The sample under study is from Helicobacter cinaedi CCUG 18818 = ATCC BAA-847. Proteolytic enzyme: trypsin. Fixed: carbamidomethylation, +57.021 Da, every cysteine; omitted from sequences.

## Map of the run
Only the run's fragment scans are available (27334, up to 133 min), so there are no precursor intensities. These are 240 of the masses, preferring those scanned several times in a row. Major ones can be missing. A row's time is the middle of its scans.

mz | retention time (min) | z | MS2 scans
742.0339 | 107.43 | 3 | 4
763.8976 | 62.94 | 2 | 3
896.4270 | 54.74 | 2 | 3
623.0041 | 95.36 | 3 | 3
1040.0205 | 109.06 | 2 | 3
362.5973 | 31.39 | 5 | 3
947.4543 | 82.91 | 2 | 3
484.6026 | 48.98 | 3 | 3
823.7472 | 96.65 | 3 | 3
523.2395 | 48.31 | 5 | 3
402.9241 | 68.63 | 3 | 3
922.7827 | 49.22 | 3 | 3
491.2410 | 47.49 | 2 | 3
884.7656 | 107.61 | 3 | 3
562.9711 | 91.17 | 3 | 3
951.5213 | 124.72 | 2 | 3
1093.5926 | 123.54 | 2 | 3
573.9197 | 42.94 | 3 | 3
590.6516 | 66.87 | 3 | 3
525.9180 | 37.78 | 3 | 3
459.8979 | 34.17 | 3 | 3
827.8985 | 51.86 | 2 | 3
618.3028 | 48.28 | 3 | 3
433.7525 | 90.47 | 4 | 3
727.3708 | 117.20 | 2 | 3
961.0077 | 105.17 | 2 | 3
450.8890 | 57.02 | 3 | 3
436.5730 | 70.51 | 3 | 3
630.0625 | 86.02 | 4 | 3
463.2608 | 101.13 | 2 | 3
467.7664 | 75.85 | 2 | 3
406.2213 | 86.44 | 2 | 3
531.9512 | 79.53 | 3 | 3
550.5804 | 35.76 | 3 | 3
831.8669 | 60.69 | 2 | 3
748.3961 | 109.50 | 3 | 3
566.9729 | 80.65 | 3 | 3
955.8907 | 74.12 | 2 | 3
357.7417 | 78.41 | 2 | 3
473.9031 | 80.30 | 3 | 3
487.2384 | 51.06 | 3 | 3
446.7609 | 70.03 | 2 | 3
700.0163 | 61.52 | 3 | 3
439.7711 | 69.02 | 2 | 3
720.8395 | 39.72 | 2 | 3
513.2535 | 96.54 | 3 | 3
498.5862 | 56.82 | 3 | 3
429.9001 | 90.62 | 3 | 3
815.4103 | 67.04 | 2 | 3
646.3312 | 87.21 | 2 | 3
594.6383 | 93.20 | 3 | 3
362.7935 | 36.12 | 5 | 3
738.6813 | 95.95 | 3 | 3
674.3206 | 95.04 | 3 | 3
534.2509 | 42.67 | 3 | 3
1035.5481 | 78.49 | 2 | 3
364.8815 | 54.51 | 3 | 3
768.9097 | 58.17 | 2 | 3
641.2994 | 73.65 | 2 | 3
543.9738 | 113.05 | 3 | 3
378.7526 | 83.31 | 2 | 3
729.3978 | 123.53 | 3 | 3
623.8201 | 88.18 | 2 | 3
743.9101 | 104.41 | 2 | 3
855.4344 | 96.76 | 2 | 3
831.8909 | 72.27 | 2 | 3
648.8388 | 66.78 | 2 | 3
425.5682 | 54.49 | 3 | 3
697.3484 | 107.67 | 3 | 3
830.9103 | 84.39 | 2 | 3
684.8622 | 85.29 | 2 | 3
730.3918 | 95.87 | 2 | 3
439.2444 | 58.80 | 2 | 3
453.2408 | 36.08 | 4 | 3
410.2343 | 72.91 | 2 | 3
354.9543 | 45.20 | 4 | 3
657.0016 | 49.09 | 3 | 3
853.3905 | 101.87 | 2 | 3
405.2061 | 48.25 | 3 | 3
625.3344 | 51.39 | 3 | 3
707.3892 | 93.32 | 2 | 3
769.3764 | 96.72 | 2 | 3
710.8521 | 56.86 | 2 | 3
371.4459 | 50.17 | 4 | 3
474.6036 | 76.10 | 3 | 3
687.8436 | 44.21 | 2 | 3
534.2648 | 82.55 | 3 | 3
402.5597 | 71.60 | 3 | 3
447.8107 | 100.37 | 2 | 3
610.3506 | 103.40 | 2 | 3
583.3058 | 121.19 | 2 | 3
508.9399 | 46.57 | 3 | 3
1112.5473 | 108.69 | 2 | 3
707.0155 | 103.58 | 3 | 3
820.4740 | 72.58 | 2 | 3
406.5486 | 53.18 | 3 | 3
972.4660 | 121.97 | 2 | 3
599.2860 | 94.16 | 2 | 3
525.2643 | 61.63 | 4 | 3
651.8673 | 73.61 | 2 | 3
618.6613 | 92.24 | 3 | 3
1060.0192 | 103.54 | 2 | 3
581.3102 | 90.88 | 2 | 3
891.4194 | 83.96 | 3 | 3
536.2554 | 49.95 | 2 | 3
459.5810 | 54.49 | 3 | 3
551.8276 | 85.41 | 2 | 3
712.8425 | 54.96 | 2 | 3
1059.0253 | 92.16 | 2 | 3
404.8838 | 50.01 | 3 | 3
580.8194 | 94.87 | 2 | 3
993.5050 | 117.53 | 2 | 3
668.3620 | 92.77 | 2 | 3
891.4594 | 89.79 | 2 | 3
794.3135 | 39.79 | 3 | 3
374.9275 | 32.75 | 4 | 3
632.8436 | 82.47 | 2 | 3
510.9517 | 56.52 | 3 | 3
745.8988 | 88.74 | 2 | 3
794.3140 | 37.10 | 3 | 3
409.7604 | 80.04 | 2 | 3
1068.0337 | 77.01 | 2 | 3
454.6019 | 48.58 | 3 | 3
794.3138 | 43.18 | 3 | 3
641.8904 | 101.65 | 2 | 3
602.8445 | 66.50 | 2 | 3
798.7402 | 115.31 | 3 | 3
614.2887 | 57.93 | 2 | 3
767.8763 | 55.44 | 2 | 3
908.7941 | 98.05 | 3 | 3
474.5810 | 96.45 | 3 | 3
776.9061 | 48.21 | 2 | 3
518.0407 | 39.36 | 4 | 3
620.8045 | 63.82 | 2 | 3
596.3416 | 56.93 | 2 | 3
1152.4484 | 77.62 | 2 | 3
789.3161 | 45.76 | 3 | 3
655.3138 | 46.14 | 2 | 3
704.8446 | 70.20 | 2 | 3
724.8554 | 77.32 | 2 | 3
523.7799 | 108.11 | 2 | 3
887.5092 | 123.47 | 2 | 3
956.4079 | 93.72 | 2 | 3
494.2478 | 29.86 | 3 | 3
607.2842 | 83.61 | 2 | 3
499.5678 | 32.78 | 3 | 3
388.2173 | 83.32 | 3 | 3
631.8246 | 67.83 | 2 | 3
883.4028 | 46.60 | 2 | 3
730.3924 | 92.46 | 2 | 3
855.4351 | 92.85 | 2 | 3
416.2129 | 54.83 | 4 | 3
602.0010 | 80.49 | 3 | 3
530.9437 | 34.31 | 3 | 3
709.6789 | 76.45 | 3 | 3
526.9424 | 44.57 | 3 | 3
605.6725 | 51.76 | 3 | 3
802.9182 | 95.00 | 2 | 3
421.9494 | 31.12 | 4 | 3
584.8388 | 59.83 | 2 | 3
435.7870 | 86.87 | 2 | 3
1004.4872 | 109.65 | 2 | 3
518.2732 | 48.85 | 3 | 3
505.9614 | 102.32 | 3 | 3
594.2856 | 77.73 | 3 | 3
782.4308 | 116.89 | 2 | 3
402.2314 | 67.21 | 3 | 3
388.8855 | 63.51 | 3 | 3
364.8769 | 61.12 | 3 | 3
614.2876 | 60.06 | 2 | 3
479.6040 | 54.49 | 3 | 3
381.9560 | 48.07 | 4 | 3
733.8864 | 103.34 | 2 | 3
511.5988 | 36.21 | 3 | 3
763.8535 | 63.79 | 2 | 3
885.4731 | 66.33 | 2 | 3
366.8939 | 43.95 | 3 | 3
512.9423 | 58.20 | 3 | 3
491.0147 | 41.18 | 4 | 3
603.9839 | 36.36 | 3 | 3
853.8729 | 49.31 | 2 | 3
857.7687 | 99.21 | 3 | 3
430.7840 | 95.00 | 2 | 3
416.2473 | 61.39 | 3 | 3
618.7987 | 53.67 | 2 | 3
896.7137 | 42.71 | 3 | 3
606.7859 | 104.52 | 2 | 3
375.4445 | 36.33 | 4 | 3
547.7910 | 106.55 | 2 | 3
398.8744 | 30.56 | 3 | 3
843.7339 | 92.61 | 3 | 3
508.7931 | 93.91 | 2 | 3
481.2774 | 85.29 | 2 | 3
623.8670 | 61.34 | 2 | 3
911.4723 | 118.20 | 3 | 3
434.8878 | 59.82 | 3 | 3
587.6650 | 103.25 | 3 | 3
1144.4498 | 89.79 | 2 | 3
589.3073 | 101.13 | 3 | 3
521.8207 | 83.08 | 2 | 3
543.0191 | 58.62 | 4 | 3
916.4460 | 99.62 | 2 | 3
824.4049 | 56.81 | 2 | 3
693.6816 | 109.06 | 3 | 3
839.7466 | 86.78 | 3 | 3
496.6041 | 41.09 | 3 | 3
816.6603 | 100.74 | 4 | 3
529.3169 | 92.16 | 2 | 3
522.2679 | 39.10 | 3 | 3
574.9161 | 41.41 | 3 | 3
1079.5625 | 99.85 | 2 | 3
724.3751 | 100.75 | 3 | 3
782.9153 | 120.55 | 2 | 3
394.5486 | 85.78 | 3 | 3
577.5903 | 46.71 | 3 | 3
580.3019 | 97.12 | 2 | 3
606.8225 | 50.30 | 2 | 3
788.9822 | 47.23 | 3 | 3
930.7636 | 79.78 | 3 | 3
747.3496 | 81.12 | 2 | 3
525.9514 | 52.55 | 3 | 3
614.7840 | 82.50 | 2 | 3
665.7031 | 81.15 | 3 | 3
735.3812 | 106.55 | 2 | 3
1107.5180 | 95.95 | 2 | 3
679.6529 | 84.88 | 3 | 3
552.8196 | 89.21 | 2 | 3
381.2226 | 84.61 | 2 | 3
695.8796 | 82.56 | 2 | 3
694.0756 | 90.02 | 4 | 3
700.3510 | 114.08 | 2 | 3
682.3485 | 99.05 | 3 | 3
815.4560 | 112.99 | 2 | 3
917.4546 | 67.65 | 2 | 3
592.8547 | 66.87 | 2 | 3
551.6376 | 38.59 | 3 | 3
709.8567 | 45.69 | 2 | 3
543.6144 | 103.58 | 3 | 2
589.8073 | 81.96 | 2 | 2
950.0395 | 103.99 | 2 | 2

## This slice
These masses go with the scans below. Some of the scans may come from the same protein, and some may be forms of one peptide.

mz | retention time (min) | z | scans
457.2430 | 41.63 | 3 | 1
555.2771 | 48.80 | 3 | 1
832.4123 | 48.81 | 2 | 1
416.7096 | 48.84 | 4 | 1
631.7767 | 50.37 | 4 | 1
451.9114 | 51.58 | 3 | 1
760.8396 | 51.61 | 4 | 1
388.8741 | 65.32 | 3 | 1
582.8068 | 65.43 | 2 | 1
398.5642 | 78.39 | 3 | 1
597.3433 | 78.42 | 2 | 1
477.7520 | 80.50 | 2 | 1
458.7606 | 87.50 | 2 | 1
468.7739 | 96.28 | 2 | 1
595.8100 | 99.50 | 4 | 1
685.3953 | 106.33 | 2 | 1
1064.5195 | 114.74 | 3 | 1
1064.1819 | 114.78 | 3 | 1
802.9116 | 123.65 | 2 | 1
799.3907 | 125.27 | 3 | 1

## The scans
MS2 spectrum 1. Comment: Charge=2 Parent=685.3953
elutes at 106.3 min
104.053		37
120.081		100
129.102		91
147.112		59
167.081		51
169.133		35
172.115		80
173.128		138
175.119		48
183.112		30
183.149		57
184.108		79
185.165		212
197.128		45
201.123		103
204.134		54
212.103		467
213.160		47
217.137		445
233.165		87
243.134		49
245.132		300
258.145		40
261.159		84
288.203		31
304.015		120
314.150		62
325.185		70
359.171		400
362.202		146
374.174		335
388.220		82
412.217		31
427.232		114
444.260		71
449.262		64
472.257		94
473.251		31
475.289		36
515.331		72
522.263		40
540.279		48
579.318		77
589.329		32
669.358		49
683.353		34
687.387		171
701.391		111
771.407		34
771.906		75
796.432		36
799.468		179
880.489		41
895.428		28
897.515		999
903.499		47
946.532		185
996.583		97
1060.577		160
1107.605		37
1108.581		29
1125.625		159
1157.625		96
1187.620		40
Call: VIPNFLPNISQK, probability 99%
From: Glycosyl transferase family 1 domain-containing protein (HCBAA847_0145, A0AAI8MKK2)
Interpreted peaks: 120.081 = F immonium, 129.102 = y1-H2O, 147.112 = y1, 185.165 = a2, 213.160 = b2, 258.145 = y2-NH3, 362.202 = y3, 475.289 = y4, 579.318 = y10^2, 589.329 = y5, 669.358 = y6-NH3, 799.468 = y7, 946.532 = y8, 1060.577 = y9, 1157.625 = y10
Probable co-eluting peptide: MIEVPVGEAVLGR, 2+, precursor 685.38. Ions: 175.119 = y1, 245.132 = b2, 374.174 = b3, 515.331 = y5, 701.391 = y7, 897.515 = y9, 996.583 = y10, 1125.625 = y11

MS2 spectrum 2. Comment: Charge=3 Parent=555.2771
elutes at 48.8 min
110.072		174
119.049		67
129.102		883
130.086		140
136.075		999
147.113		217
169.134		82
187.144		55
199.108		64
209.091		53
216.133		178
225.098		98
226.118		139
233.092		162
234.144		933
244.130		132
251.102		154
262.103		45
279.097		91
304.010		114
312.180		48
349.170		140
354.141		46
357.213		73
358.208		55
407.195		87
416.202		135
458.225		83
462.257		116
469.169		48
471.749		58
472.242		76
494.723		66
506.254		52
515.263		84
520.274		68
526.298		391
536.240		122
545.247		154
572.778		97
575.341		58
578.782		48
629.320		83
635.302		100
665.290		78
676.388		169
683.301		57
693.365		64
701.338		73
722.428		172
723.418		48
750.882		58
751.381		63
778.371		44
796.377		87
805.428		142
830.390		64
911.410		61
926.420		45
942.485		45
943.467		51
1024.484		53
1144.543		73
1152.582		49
Call: YDKIDSHETILDSK, probability 99%
From: Glycosyl transferase family 1 domain-containing protein (HCBAA847_0145, A0AAI8MKK2)
Interpreted peaks: 110.072 = H immonium, 129.102 = y1-H2O, 130.086 = y1-NH3, 136.075 = Y immonium, 147.113 = y1, 216.133 = y2-H2O, 225.098 = internal SH, 234.144 = y2, 244.130 = internal DK, 251.102 = a2, 279.097 = b2, 349.170 = y3, 354.141 = internal SHE, 357.213 = internal DKI, 407.195 = b3, 462.257 = y4, 469.169 = internal DSHE, 471.749 = y8^2, 472.242 = internal DKID, 494.723 = b8^2, 506.254 = y9-H2O^2, 515.263 = y9^2, 520.274 = b4, 536.240 = b9-H2O^2, 545.247 = b9^2, 572.778 = y10^2, 575.341 = y5, 629.320 = y11^2, 635.302 = b5, 676.388 = y6, 693.365 = y12^2, 750.882 = y13^2, 751.381 = y13^2+i, 805.428 = y7, 942.485 = y8, 1144.543 = y10

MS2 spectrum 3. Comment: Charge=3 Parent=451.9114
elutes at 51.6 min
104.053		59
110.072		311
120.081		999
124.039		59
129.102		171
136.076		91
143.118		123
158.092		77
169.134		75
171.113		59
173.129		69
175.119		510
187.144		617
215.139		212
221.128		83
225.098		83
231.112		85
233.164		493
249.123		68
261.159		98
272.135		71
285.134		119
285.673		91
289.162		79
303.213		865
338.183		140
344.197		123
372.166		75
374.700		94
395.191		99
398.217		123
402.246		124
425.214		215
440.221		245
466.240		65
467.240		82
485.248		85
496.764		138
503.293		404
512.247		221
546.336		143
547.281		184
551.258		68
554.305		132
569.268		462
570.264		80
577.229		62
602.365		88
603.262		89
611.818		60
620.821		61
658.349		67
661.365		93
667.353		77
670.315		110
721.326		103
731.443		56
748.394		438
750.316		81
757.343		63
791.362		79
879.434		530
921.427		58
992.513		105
Call: LFTLMSDKDKR, probability 99%
From: Glycosyl transferase family 1 domain-containing protein (HCBAA847_0145, A0AAI8MKK2)
Interpreted peaks: 104.053 = M immonium, 120.081 = F immonium, 158.092 = y1-NH3, 175.119 = y1, 187.144 = internal TL-CO, 215.139 = internal TL, 221.128 = internal FT-CO, 231.112 = internal FT-H2O, 233.164 = a2, 249.123 = internal FT, 261.159 = b2, 303.213 = y2, 344.197 = b3-H2O, 374.700 = y6^2, 440.221 = y7^2, 496.764 = y8^2, 546.336 = y4, 547.281 = y9^2, 611.818 = y10-H2O^2, 620.821 = y10^2, 661.365 = y5, 748.394 = y6, 879.434 = y7, 992.513 = y8
Probable co-eluting peptide: LFHSLSTGSSYR, 3+, precursor 452.23. Ions: 338.183 = y2, 398.217 = b3, 425.214 = y3, 485.248 = b4, 512.247 = y4, 569.268 = y5, 670.315 = y6, 757.343 = y7

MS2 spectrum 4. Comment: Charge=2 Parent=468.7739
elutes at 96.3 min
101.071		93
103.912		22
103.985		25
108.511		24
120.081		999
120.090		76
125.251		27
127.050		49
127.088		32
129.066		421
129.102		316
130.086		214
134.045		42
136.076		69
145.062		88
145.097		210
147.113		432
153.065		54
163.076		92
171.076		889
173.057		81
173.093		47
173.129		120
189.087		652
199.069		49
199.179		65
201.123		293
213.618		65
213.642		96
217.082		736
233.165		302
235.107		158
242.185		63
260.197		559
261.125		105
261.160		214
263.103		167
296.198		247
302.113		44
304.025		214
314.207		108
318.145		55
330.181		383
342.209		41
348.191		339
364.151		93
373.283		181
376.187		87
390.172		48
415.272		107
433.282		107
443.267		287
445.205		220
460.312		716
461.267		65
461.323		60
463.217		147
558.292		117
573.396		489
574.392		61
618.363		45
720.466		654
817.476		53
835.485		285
Call: TDFISIIK, probability 99%
From: Outer-membrane lipoprotein carrier protein (lolA, A0AAI8MLD2)
Interpreted peaks: 120.081 = F immonium, 129.102 = y1-H2O, 130.086 = y1-NH3, 147.113 = y1, 173.129 = internal IS-CO, 189.087 = a2, 199.069 = b2-H2O, 201.123 = internal IS, 217.082 = b2, 233.165 = internal FI-CO, 235.107 = internal DF-CO, 242.185 = y2-H2O, 260.197 = y2, 261.160 = internal FI, 263.103 = internal DF, 296.198 = internal ISI-H2O, 314.207 = internal ISI, 330.181 = internal FIS-H2O, 348.191 = internal FIS, 364.151 = b3, 373.283 = y3, 376.187 = internal DFI, 460.312 = y4, 463.217 = internal DFIS, 573.396 = y5, 720.466 = y6, 817.476 = y7-H2O, 835.485 = y7

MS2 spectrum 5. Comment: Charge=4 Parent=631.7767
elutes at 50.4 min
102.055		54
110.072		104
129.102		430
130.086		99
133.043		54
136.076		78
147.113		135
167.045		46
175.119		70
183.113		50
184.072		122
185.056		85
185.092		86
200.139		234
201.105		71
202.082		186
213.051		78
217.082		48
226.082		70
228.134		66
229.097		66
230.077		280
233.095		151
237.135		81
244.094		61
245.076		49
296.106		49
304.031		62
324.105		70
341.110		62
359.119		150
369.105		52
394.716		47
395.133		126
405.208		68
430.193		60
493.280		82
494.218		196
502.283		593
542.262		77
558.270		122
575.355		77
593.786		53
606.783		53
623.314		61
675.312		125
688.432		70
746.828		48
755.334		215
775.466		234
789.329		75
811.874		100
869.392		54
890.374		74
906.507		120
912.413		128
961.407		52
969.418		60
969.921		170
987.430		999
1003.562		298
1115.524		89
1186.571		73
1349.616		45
Call: NDENLDSNLCYAKPTSCHTER, probability 99%
From: Glycosyl transferase family 1 domain-containing protein (HCBAA847_0145, A0AAI8MKK2)
Interpreted peaks: 102.055 = E immonium, 110.072 = H immonium, 133.043 = C(cam) immonium, 136.076 = Y immonium, 175.119 = y1, 200.139 = internal AK, 202.082 = a2, 213.051 = b2-NH3, 217.082 = internal DE-CO, 226.082 = internal EN-H2O, 228.134 = internal NL, 230.077 = b2, 244.094 = internal EN, 245.076 = internal DE, 341.110 = b3-H2O, 359.119 = b3, 405.208 = y3, 430.193 = internal NLDS, 494.218 = y8^2, 542.262 = y4, 558.270 = y9^2, 593.786 = y10^2, 675.312 = y11^2, 746.828 = y12-NH3^2, 755.334 = y12^2, 789.329 = y6, 811.874 = y13^2, 890.374 = y7, 912.413 = y15^2, 961.407 = y16-NH3^2, 969.418 = y8-H2O, 969.921 = y16^2, 987.430 = y8, 1115.524 = y9, 1186.571 = y10, 1349.616 = y11

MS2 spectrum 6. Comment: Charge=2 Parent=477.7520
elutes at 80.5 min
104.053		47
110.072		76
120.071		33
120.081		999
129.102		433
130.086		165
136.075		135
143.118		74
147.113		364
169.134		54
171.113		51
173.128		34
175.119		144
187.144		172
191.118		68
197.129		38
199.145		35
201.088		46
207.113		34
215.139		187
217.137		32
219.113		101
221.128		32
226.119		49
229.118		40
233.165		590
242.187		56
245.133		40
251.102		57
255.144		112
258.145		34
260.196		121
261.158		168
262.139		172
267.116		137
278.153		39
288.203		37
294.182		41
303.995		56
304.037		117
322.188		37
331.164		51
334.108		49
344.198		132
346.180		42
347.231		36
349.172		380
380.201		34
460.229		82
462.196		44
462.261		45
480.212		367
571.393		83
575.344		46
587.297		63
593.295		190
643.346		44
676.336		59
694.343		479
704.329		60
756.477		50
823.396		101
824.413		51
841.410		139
Relative to scan 3, this peptide measures about 399.22 Da lighter. Shared peaks include that scan's b2. Shifted by that mass: that scan's y4 to 147.113 (y1 here), y5 to 262.139 (y2 here), y6 to 349.172 (y3 here), y7 to 480.212 (y4 here), y8 to 593.295 (y5 here).
Call: LFTLMSDK, probability 99%
From: Glycosyl transferase family 1 domain-containing protein (HCBAA847_0145, A0AAI8MKK2)
Interpreted peaks: 104.053 = M immonium, 120.081 = F immonium, 129.102 = y1-H2O, 130.086 = y1-NH3, 147.113 = y1, 187.144 = internal TL-CO, 197.129 = internal TL-H2O, 215.139 = internal TL, 217.137 = internal LM-CO, 233.165 = a2, 245.133 = internal LM, 261.158 = b2, 262.139 = y2, 331.164 = y3-H2O, 334.108 = internal MSD, 344.198 = b3-H2O, 346.180 = internal TLM, 349.172 = y3, 462.196 = y4-H2O, 480.212 = y4, 593.295 = y5, 676.336 = y6-H2O, 694.343 = y6, 823.396 = y7-H2O, 841.410 = y7

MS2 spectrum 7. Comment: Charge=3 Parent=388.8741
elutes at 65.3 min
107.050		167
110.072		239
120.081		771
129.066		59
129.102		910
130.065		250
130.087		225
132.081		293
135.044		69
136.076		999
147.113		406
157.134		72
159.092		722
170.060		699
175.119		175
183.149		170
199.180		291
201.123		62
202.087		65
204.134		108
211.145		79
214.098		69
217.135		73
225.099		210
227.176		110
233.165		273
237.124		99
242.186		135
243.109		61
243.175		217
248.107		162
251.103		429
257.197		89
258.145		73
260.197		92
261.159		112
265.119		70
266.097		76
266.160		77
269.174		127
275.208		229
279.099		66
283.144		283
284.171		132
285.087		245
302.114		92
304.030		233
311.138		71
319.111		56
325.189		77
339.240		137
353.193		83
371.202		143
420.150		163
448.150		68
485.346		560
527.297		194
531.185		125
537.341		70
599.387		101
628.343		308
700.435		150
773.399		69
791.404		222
Call: WDYTNPLKK, probability 99%
From: Outer-membrane lipoprotein carrier protein (lolA, A0AAI8MLD2)
Interpreted peaks: 129.102 = y1-H2O, 130.087 = y1-NH3, 136.076 = Y immonium, 147.113 = y1, 159.092 = W immonium, 243.175 = y4^2, 257.197 = y2-H2O, 275.208 = y2, 302.114 = b2, 325.189 = internal NPL, 339.240 = internal PLK, 485.346 = y4, 599.387 = y5, 700.435 = y6
Probable co-eluting peptide: ILFYTGVSHK, 3+, precursor 388.89. Ions: 227.176 = b2, 284.171 = y2, 371.202 = y3, 527.297 = y5, 628.343 = y6, 791.404 = y7

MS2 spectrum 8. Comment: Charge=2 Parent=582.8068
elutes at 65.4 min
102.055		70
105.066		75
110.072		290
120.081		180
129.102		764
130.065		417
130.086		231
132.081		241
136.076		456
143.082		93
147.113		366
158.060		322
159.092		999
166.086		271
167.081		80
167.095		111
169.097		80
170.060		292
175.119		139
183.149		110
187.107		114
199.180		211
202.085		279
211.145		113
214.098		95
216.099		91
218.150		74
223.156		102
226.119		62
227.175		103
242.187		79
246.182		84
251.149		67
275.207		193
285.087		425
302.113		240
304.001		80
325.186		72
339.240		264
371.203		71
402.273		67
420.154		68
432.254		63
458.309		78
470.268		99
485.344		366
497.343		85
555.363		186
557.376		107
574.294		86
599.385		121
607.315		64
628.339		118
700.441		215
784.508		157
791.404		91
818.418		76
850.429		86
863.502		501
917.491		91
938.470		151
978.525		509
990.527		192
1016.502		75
The same neutral mass as scan 7, in a different charge state and at about the same time. Shared peaks include that scan's b2, y1, y2, y4, y5 and y6.
Call: WDYTNPLKK, probability 99%
From: Outer-membrane lipoprotein carrier protein (lolA, A0AAI8MLD2)
Interpreted peaks: 129.102 = y1-H2O, 130.086 = y1-NH3, 136.076 = Y immonium, 147.113 = y1, 159.092 = W immonium, 275.207 = y2, 302.113 = b2, 325.186 = internal NPL, 339.240 = internal PLK, 432.254 = y7^2, 485.344 = y4, 574.294 = precursor-NH3^2, 599.385 = y5, 700.441 = y6, 863.502 = y7, 978.525 = y8

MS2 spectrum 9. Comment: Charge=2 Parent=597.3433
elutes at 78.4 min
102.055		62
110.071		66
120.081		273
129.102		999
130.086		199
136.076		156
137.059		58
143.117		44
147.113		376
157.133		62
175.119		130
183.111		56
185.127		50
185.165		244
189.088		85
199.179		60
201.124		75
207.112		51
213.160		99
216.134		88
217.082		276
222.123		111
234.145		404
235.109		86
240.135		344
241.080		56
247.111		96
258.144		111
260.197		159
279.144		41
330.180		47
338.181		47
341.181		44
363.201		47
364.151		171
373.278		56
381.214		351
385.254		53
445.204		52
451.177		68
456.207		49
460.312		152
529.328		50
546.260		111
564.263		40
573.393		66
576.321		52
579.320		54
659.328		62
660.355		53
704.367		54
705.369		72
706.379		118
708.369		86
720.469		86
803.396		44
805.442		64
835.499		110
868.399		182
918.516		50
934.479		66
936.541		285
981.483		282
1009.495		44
Against scan 4, this peptide measures about 257.14 Da heavier. Recurring here: that scan's y1, y2, y3, y4, y5, y6 and y7.
Call: EKTDFISIIK, probability 99%
From: Outer-membrane lipoprotein carrier protein (lolA, A0AAI8MLD2)
Interpreted peaks: 102.055 = a1, 120.081 = F immonium, 129.102 = y1-H2O, 130.086 = y1-NH3, 147.113 = y1, 240.135 = b2-H2O, 258.144 = b2, 260.197 = y2, 341.181 = b3-H2O, 364.151 = internal TDF, 373.278 = y3, 456.207 = b4-H2O, 460.312 = y4, 573.393 = y5, 720.469 = y6, 803.396 = b7-H2O, 835.499 = y7, 918.516 = y8-H2O, 934.479 = b8, 936.541 = y8
Probable co-eluting peptide: LVLCEQIYR, 2+, precursor 597.32. Ions: 175.119 = y1, 213.160 = b2, 338.181 = y2, 579.320 = y4, 708.369 = y5, 868.399 = y6, 981.483 = y7

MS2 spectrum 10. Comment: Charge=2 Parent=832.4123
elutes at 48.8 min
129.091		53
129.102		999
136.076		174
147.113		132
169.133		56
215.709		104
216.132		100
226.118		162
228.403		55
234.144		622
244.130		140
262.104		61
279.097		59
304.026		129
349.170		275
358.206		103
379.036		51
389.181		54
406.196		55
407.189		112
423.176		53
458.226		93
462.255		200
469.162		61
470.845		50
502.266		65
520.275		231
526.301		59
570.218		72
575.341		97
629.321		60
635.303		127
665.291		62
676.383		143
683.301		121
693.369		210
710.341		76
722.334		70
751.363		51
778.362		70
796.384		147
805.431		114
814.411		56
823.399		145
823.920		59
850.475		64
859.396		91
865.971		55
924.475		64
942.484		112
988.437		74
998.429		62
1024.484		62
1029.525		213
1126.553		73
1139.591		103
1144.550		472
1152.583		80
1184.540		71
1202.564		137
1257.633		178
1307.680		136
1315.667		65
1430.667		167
Same neutral mass as scan 2, at another charge and at about the same time. Shared peaks include scan 2's y4, y5, y6, y7, y8, y10, y11^2 and y12^2.
Call: YDKIDSHETILDSK, probability 99%
From: Glycosyl transferase family 1 domain-containing protein (HCBAA847_0145, A0AAI8MKK2)
Interpreted peaks: 129.102 = y1-H2O, 136.076 = Y immonium, 147.113 = y1, 216.132 = y2-H2O, 234.144 = y2, 244.130 = internal DK, 279.097 = b2, 349.170 = y3, 389.181 = b3-H2O, 407.189 = b3, 462.255 = y4, 502.266 = b4-H2O, 520.275 = b4, 575.341 = y5, 629.321 = y11^2, 635.303 = b5, 676.383 = y6, 693.369 = y12^2, 722.334 = b6, 805.431 = y7, 823.399 = precursor-H2O^2, 859.396 = b7, 924.475 = y8-H2O, 942.484 = y8, 988.437 = b8, 1029.525 = y9, 1126.553 = y10-H2O, 1144.550 = y10, 1184.540 = b10-H2O, 1202.564 = b10, 1257.633 = y11, 1315.667 = b11, 1430.667 = b12

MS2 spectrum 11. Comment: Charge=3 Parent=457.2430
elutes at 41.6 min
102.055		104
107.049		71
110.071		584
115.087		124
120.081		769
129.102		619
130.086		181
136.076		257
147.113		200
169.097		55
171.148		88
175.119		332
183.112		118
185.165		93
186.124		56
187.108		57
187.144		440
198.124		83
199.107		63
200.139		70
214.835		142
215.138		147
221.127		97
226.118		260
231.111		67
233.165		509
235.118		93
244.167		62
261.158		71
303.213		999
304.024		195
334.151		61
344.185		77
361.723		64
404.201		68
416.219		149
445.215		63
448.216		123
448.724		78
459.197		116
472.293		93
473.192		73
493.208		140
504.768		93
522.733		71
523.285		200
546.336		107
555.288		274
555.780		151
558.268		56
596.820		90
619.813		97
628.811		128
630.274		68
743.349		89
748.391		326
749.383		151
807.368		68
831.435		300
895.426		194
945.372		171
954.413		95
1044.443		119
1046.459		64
Against scan 3, this peptide measures about 15.99 Da heavier. The peaks in common include scan 3's b2, y1, y2, y4 and y6. Shifted by that mass, divided by the ion's charge: that scan's y7 to 895.426, y7^2 to 448.216, y8^2 to 504.768, y9^2 to 555.288, y10^2 to 628.811.
Call: LFTLM(ox)SDKDKR, probability 99%
From: Glycosyl transferase family 1 domain-containing protein (HCBAA847_0145, A0AAI8MKK2)
Interpreted peaks: 120.081 = F immonium, 175.119 = y1, 233.165 = a2, 261.158 = b2, 303.213 = y2, 416.219 = y7-CH4SO^2, 448.216 = y7^2, 504.768 = y8^2, 523.285 = y9-CH4SO^2, 546.336 = y4, 555.288 = y9^2, 596.820 = y10-CH4SO^2, 619.813 = y10-H2O^2, 628.811 = y10^2, 748.391 = y6, 831.435 = y7-CH4SO, 895.426 = y7

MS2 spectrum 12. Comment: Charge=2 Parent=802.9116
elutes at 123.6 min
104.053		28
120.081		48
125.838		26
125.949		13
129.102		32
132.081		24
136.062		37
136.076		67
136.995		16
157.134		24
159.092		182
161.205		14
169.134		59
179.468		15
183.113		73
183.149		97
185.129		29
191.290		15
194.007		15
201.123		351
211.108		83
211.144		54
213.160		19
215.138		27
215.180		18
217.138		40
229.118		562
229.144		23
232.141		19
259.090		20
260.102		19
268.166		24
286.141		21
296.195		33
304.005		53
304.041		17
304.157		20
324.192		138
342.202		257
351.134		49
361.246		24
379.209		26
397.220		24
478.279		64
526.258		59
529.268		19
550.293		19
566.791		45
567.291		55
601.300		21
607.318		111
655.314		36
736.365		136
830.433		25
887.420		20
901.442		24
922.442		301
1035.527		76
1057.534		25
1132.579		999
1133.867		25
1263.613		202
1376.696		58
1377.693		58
Call: EVIMPLWEEVFRG, probability 99%
From: Glycosyl transferase family 1 domain-containing protein (HCBAA847_0145, A0AAI8MKK2)
Interpreted peaks: 104.053 = M immonium, 120.081 = F immonium, 159.092 = W immonium, 183.149 = internal PL-CO, 201.123 = a2, 211.108 = b2-H2O, 211.144 = internal PL, 213.160 = internal VI, 229.118 = b2, 232.141 = y2, 259.090 = internal EE, 324.192 = b3-H2O, 342.202 = b3, 379.209 = y3, 478.279 = y4, 566.791 = y9^2, 567.291 = y9^2+i, 607.318 = y5, 655.314 = internal PLWEE, 736.365 = y6, 922.442 = y7, 1035.527 = y8, 1132.579 = y9, 1263.613 = y10, 1376.696 = y11, 1377.693 = y11+i

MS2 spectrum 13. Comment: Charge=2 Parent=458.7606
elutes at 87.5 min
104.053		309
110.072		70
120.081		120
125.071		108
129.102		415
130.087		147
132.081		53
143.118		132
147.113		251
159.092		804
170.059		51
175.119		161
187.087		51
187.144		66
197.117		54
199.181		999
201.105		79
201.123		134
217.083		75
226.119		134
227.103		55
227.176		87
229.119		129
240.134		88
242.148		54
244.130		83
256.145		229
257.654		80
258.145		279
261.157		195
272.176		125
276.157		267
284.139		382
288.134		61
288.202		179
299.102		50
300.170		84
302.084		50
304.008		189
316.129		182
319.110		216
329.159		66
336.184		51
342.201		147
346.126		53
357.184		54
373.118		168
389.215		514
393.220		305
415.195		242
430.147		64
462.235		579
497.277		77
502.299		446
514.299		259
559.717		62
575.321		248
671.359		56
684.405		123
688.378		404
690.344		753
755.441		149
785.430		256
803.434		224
Call: LIDIWEK, probability 99%
From: Glycosyl transferase family 1 domain-containing protein (HCBAA847_0145, A0AAI8MKK2)
Interpreted peaks: 129.102 = y1-H2O, 130.087 = y1-NH3, 147.113 = y1, 159.092 = W immonium, 199.181 = a2, 201.123 = internal ID-CO, 227.176 = b2, 229.119 = internal ID, 258.145 = y2-H2O, 272.176 = internal IW-CO, 276.157 = y2, 288.134 = internal WE-CO, 300.170 = internal IW, 316.129 = internal WE, 342.201 = b3, 462.235 = y3, 575.321 = y4, 690.344 = y5, 785.430 = y6-H2O, 803.434 = y6

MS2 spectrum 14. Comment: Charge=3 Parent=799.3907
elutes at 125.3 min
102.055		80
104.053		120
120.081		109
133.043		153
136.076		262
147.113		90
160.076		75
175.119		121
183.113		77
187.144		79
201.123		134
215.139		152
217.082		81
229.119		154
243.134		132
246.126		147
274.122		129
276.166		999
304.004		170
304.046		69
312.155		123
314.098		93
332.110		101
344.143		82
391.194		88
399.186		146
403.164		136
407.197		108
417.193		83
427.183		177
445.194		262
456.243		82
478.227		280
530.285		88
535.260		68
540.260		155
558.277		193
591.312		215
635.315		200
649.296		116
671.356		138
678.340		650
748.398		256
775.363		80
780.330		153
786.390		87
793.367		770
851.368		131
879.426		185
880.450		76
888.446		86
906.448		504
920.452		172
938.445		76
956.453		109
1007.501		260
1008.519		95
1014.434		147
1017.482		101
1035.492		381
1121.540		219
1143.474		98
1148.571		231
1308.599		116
Call: none found

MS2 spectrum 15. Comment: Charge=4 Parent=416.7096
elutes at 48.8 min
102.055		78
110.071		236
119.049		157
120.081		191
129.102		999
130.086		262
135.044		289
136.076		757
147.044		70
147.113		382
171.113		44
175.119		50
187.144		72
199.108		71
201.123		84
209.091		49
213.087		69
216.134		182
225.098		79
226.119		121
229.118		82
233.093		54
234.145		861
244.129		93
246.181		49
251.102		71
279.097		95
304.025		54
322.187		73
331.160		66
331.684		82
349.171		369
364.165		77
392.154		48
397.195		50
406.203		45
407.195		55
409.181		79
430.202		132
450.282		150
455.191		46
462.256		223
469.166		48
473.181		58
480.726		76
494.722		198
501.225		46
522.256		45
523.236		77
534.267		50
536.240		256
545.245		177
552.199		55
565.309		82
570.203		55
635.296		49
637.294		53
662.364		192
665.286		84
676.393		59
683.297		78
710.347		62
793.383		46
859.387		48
Same neutral mass as scan 2, in a different charge state and at about the same time. Recurring here: that scan's b5, b8^2, b9^2, y1, y2, y3, y4 and y6.
Call: YDKIDSHETILDSK, probability 99%
From: Glycosyl transferase family 1 domain-containing protein (HCBAA847_0145, A0AAI8MKK2)
Interpreted peaks: 102.055 = E immonium, 110.071 = H immonium, 129.102 = y1-H2O, 130.086 = y1-NH3, 136.076 = Y immonium, 147.113 = y1, 201.123 = internal ID-CO, 216.134 = y2-H2O, 225.098 = internal SH, 229.118 = internal ID, 234.145 = y2, 244.129 = internal DK, 251.102 = a2, 279.097 = b2, 331.160 = y3-H2O, 349.171 = y3, 407.195 = b3, 430.202 = b7^2, 455.191 = internal SHET, 462.256 = y4, 469.166 = internal DSHE, 494.722 = b8^2, 536.240 = b9-H2O^2, 545.245 = b9^2, 635.296 = b5, 676.393 = y6, 859.387 = b7

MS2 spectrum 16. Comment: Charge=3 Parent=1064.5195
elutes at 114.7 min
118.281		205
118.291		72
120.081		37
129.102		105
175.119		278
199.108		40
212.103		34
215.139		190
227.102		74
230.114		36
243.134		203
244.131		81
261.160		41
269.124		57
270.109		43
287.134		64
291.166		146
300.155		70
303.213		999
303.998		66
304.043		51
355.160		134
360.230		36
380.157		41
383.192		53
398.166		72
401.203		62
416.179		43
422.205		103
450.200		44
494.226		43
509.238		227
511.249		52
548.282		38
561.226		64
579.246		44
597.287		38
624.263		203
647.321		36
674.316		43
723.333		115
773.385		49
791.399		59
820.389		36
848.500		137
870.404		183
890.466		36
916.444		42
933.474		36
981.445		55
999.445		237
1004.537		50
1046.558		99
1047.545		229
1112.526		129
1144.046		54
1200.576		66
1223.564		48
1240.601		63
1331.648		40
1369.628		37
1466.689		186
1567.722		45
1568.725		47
Call: IEGTQYVLFVDKNDTPEQIEFVDSMGSK with an M+2 precursor, probability 90%; alternatively IEGTQYVLFVDKN(deam)DTPEQIEFVDSMGSK with an M+1 precursor, probability 10%
A deamidated peptide is hard to tell from a heavier isotope of the unmodified one.
From: Outer-membrane lipoprotein carrier protein (lolA, A0AAI8MLD2)
Interpreted peaks (first sequence): 120.081 = F immonium, 129.102 = y1-H2O, 199.108 = internal TP, 212.103 = internal TQ-H2O, 215.139 = a2, 227.102 = internal PE, 230.114 = internal TQ, 243.134 = b2, 244.131 = internal DK, 261.160 = internal LF, 269.124 = internal GTQ-H2O, 287.134 = internal GTQ, 291.166 = y3, 300.155 = b3, 355.160 = internal PEQ, 360.230 = internal VLF, 383.192 = b4-H2O, 401.203 = b4, 416.179 = internal EGTQ, 422.205 = y4, 450.200 = internal GTQY, 509.238 = y5, 511.249 = b5-H2O, 597.287 = internal PEQIE, 624.263 = y6, 674.316 = b6-H2O, 723.333 = y7, 773.385 = b7-H2O, 791.399 = b7, 870.404 = y8, 981.445 = y9-H2O, 999.445 = y9, 1112.526 = y10, 1223.564 = y11-NH3, 1369.628 = y12, 1466.689 = y13, 1567.722 = y14, 1568.725 = y14+i

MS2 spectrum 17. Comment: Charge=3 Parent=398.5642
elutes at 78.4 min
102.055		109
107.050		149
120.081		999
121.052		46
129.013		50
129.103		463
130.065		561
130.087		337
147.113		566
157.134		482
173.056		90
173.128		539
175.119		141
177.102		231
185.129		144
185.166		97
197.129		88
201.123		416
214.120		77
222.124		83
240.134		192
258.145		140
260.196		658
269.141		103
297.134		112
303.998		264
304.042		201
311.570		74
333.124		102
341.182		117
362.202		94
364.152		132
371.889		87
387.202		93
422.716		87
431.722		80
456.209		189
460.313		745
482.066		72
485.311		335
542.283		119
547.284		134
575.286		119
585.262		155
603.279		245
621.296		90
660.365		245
Same neutral mass as scan 9, in a different charge state and at about the same time. The peaks in common include scan 9's b2, y1, y2 and y4.
Call: EKTDFISIIK, probability 99%
From: Outer-membrane lipoprotein carrier protein (lolA, A0AAI8MLD2)
Interpreted peaks: 102.055 = a1, 120.081 = F immonium, 129.103 = y1-H2O, 130.087 = y1-NH3, 147.113 = y1, 173.128 = internal IS-CO, 201.123 = internal IS, 240.134 = b2-H2O, 258.145 = b2, 260.196 = y2, 341.182 = b3-H2O, 364.152 = internal TDF, 456.209 = b4-H2O, 460.313 = y4, 603.279 = b5-H2O

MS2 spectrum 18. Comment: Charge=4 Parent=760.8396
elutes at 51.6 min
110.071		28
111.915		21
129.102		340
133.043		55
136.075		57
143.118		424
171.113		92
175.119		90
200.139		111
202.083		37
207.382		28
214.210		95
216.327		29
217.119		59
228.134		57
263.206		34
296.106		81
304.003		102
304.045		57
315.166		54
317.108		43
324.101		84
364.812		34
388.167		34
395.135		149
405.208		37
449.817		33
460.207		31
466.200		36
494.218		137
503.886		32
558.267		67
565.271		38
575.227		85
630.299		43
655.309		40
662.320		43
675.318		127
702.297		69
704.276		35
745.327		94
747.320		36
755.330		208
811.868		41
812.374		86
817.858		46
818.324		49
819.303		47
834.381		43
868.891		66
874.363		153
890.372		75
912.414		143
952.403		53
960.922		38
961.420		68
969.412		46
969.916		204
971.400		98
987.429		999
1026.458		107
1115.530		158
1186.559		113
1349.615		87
Call: GLGCKNDENLDSNLCYAKPTSCHTER with an M+1 precursor, probability 98%
From: Glycosyl transferase family 1 domain-containing protein (HCBAA847_0145, A0AAI8MKK2)
Interpreted peaks: 110.071 = H immonium, 133.043 = C(cam) immonium, 136.075 = Y immonium, 143.118 = a2, 171.113 = b2, 175.119 = y1, 200.139 = a3, 202.083 = internal SN, 228.134 = b3, 296.106 = internal CY-CO, 315.166 = internal SNL, 317.108 = internal DSN, 324.101 = internal CY, 388.167 = b4, 395.135 = internal CYA, 405.208 = y3, 494.218 = y8^2, 503.886 = y12^3, 558.267 = y9^2, 630.299 = b6, 675.318 = y11^2, 702.297 = y5, 745.327 = b7, 755.330 = y12^2, 811.868 = y13^2, 812.374 = y13^2+i, 868.891 = y14^2, 874.363 = b8, 890.372 = y7, 912.414 = y15^2, 960.922 = y16-H2O^2, 961.420 = y16-NH3^2, 969.412 = y8-H2O, 969.916 = y16^2, 971.400 = b9-NH3, 987.429 = y8, 1026.458 = y17^2, 1115.530 = y9, 1186.559 = y10, 1349.615 = y11

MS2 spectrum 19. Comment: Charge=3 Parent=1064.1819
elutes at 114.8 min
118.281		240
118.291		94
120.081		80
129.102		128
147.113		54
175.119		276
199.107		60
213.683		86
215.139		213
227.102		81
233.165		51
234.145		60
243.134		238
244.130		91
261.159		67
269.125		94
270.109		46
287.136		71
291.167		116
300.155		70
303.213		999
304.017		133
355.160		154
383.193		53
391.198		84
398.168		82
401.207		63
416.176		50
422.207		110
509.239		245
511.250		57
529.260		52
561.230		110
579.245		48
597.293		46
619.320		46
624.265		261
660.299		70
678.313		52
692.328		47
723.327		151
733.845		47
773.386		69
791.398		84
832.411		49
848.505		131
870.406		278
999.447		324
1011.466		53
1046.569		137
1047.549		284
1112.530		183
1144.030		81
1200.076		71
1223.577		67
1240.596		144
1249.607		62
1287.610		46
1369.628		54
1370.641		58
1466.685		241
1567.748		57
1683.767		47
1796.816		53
Call: IEGTQYVLFVDKNDTPEQIEFVDSMGSK with an M+1 precursor, probability 99%
From: Outer-membrane lipoprotein carrier protein (lolA, A0AAI8MLD2)
Interpreted peaks: 120.081 = F immonium, 129.102 = y1-H2O, 147.113 = y1, 199.107 = internal TP, 215.139 = a2, 227.102 = internal PE, 233.165 = internal LF-CO, 234.145 = y2, 243.134 = b2, 244.130 = internal DK, 261.159 = internal LF, 269.125 = internal GTQ-H2O, 287.136 = internal GTQ, 291.167 = y3, 300.155 = b3, 355.160 = internal PEQ, 383.193 = b4-H2O, 391.198 = internal QYV, 401.207 = b4, 416.176 = internal EGTQ, 422.207 = y4, 509.239 = y5, 511.250 = b5-H2O, 529.260 = b5, 624.265 = y6, 692.328 = b6, 723.327 = y7, 733.845 = y13^2, 773.386 = b7-H2O, 791.398 = b7, 870.406 = y8, 999.447 = y9, 1011.466 = y18-H2O^2, 1112.530 = y10, 1200.076 = y21^2, 1223.577 = y11-NH3, 1240.596 = y11, 1249.607 = y22^2, 1369.628 = y12, 1370.641 = y12+i, 1466.685 = y13, 1567.748 = y14, 1796.816 = y16

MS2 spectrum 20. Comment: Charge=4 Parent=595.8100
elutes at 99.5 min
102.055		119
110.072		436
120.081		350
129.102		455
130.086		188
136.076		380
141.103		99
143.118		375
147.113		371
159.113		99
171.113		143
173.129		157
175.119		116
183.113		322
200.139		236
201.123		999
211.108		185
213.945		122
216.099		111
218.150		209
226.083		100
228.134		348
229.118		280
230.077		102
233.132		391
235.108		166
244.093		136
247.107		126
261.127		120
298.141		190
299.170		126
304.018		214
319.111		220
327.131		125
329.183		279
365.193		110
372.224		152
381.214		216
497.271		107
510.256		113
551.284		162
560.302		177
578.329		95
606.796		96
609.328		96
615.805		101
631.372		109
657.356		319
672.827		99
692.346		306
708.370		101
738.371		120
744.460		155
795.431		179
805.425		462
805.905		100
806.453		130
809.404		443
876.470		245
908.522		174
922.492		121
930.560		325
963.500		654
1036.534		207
Call: LNESVNLHIWHNIAEVEYAK with an M+1 precursor, probability 98%
From: Glycosyl transferase family 1 domain-containing protein (HCBAA847_0145, A0AAI8MKK2)
Interpreted peaks: 102.055 = E immonium, 110.072 = H immonium, 129.102 = y1-H2O, 130.086 = y1-NH3, 136.076 = Y immonium, 147.113 = y1, 200.139 = a2, 201.123 = y2-NH3, 211.108 = b2-NH3, 218.150 = y2, 228.134 = b2, 299.170 = internal NIA, 329.183 = a3, 365.193 = internal NLH, 381.214 = y3, 510.256 = y4, 609.328 = y5, 738.371 = y6, 809.404 = y7, 922.492 = y8, 1036.534 = y9

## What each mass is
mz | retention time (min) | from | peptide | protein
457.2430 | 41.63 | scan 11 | LFTLM(ox)SDKDKR | Glycosyl transferase family 1 domain-containing protein (A0AAI8MKK2)
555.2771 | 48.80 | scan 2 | YDKIDSHETILDSK | Glycosyl transferase family 1 domain-containing protein (A0AAI8MKK2)
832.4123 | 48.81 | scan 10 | YDKIDSHETILDSK | Glycosyl transferase family 1 domain-containing protein (A0AAI8MKK2)
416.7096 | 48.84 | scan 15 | YDKIDSHETILDSK | Glycosyl transferase family 1 domain-containing protein (A0AAI8MKK2)
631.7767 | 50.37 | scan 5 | NDENLDSNLCYAKPTSCHTER | Glycosyl transferase family 1 domain-containing protein (A0AAI8MKK2)
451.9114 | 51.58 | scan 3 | LFTLMSDKDKR | Glycosyl transferase family 1 domain-containing protein (A0AAI8MKK2)
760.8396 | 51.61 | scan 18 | GLGCKNDENLDSNLCYAKPTSCHTER with an M+1 precursor | Glycosyl transferase family 1 domain-containing protein (A0AAI8MKK2)
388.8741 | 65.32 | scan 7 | WDYTNPLKK | lolA
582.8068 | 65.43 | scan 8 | WDYTNPLKK | lolA
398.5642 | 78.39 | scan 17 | EKTDFISIIK | lolA
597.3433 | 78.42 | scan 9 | EKTDFISIIK | lolA
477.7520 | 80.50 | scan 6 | LFTLMSDK | Glycosyl transferase family 1 domain-containing protein (A0AAI8MKK2)
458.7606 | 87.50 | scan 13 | LIDIWEK | Glycosyl transferase family 1 domain-containing protein (A0AAI8MKK2)
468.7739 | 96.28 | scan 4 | TDFISIIK | lolA
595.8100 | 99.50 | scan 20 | LNESVNLHIWHNIAEVEYAK with an M+1 precursor | Glycosyl transferase family 1 domain-containing protein (A0AAI8MKK2)
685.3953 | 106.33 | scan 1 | VIPNFLPNISQK | Glycosyl transferase family 1 domain-containing protein (A0AAI8MKK2)
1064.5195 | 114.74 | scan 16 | IEGTQYVLFVDKNDTPEQIEFVDSMGSK with an M+2 precursor | lolA
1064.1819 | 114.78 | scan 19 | IEGTQYVLFVDKNDTPEQIEFVDSMGSK with an M+1 precursor | lolA
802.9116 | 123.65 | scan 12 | EVIMPLWEEVFRG | Glycosyl transferase family 1 domain-containing protein (A0AAI8MKK2)
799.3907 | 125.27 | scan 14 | no label | -

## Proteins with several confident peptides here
- Scans 1, 2, 3, 5, 6, 10, 11, 12, 13, 15, 18 and 20: 9 peptides of Glycosyl transferase family 1 domain-containing protein (HCBAA847_0145, A0AAI8MKK2). These scans cover residues 50-69, 162-173, 199-205, 215-240, 272-285, 437-447 and 465-477 of its 477 residues.
- Scans 4, 7, 8, 9, 16, 17 and 19: 4 peptides of Outer-membrane lipoprotein carrier protein (lolA, A0AAI8MLD2). These scans cover residues 59-67, 93-102 and 116-143 of its 178 residues.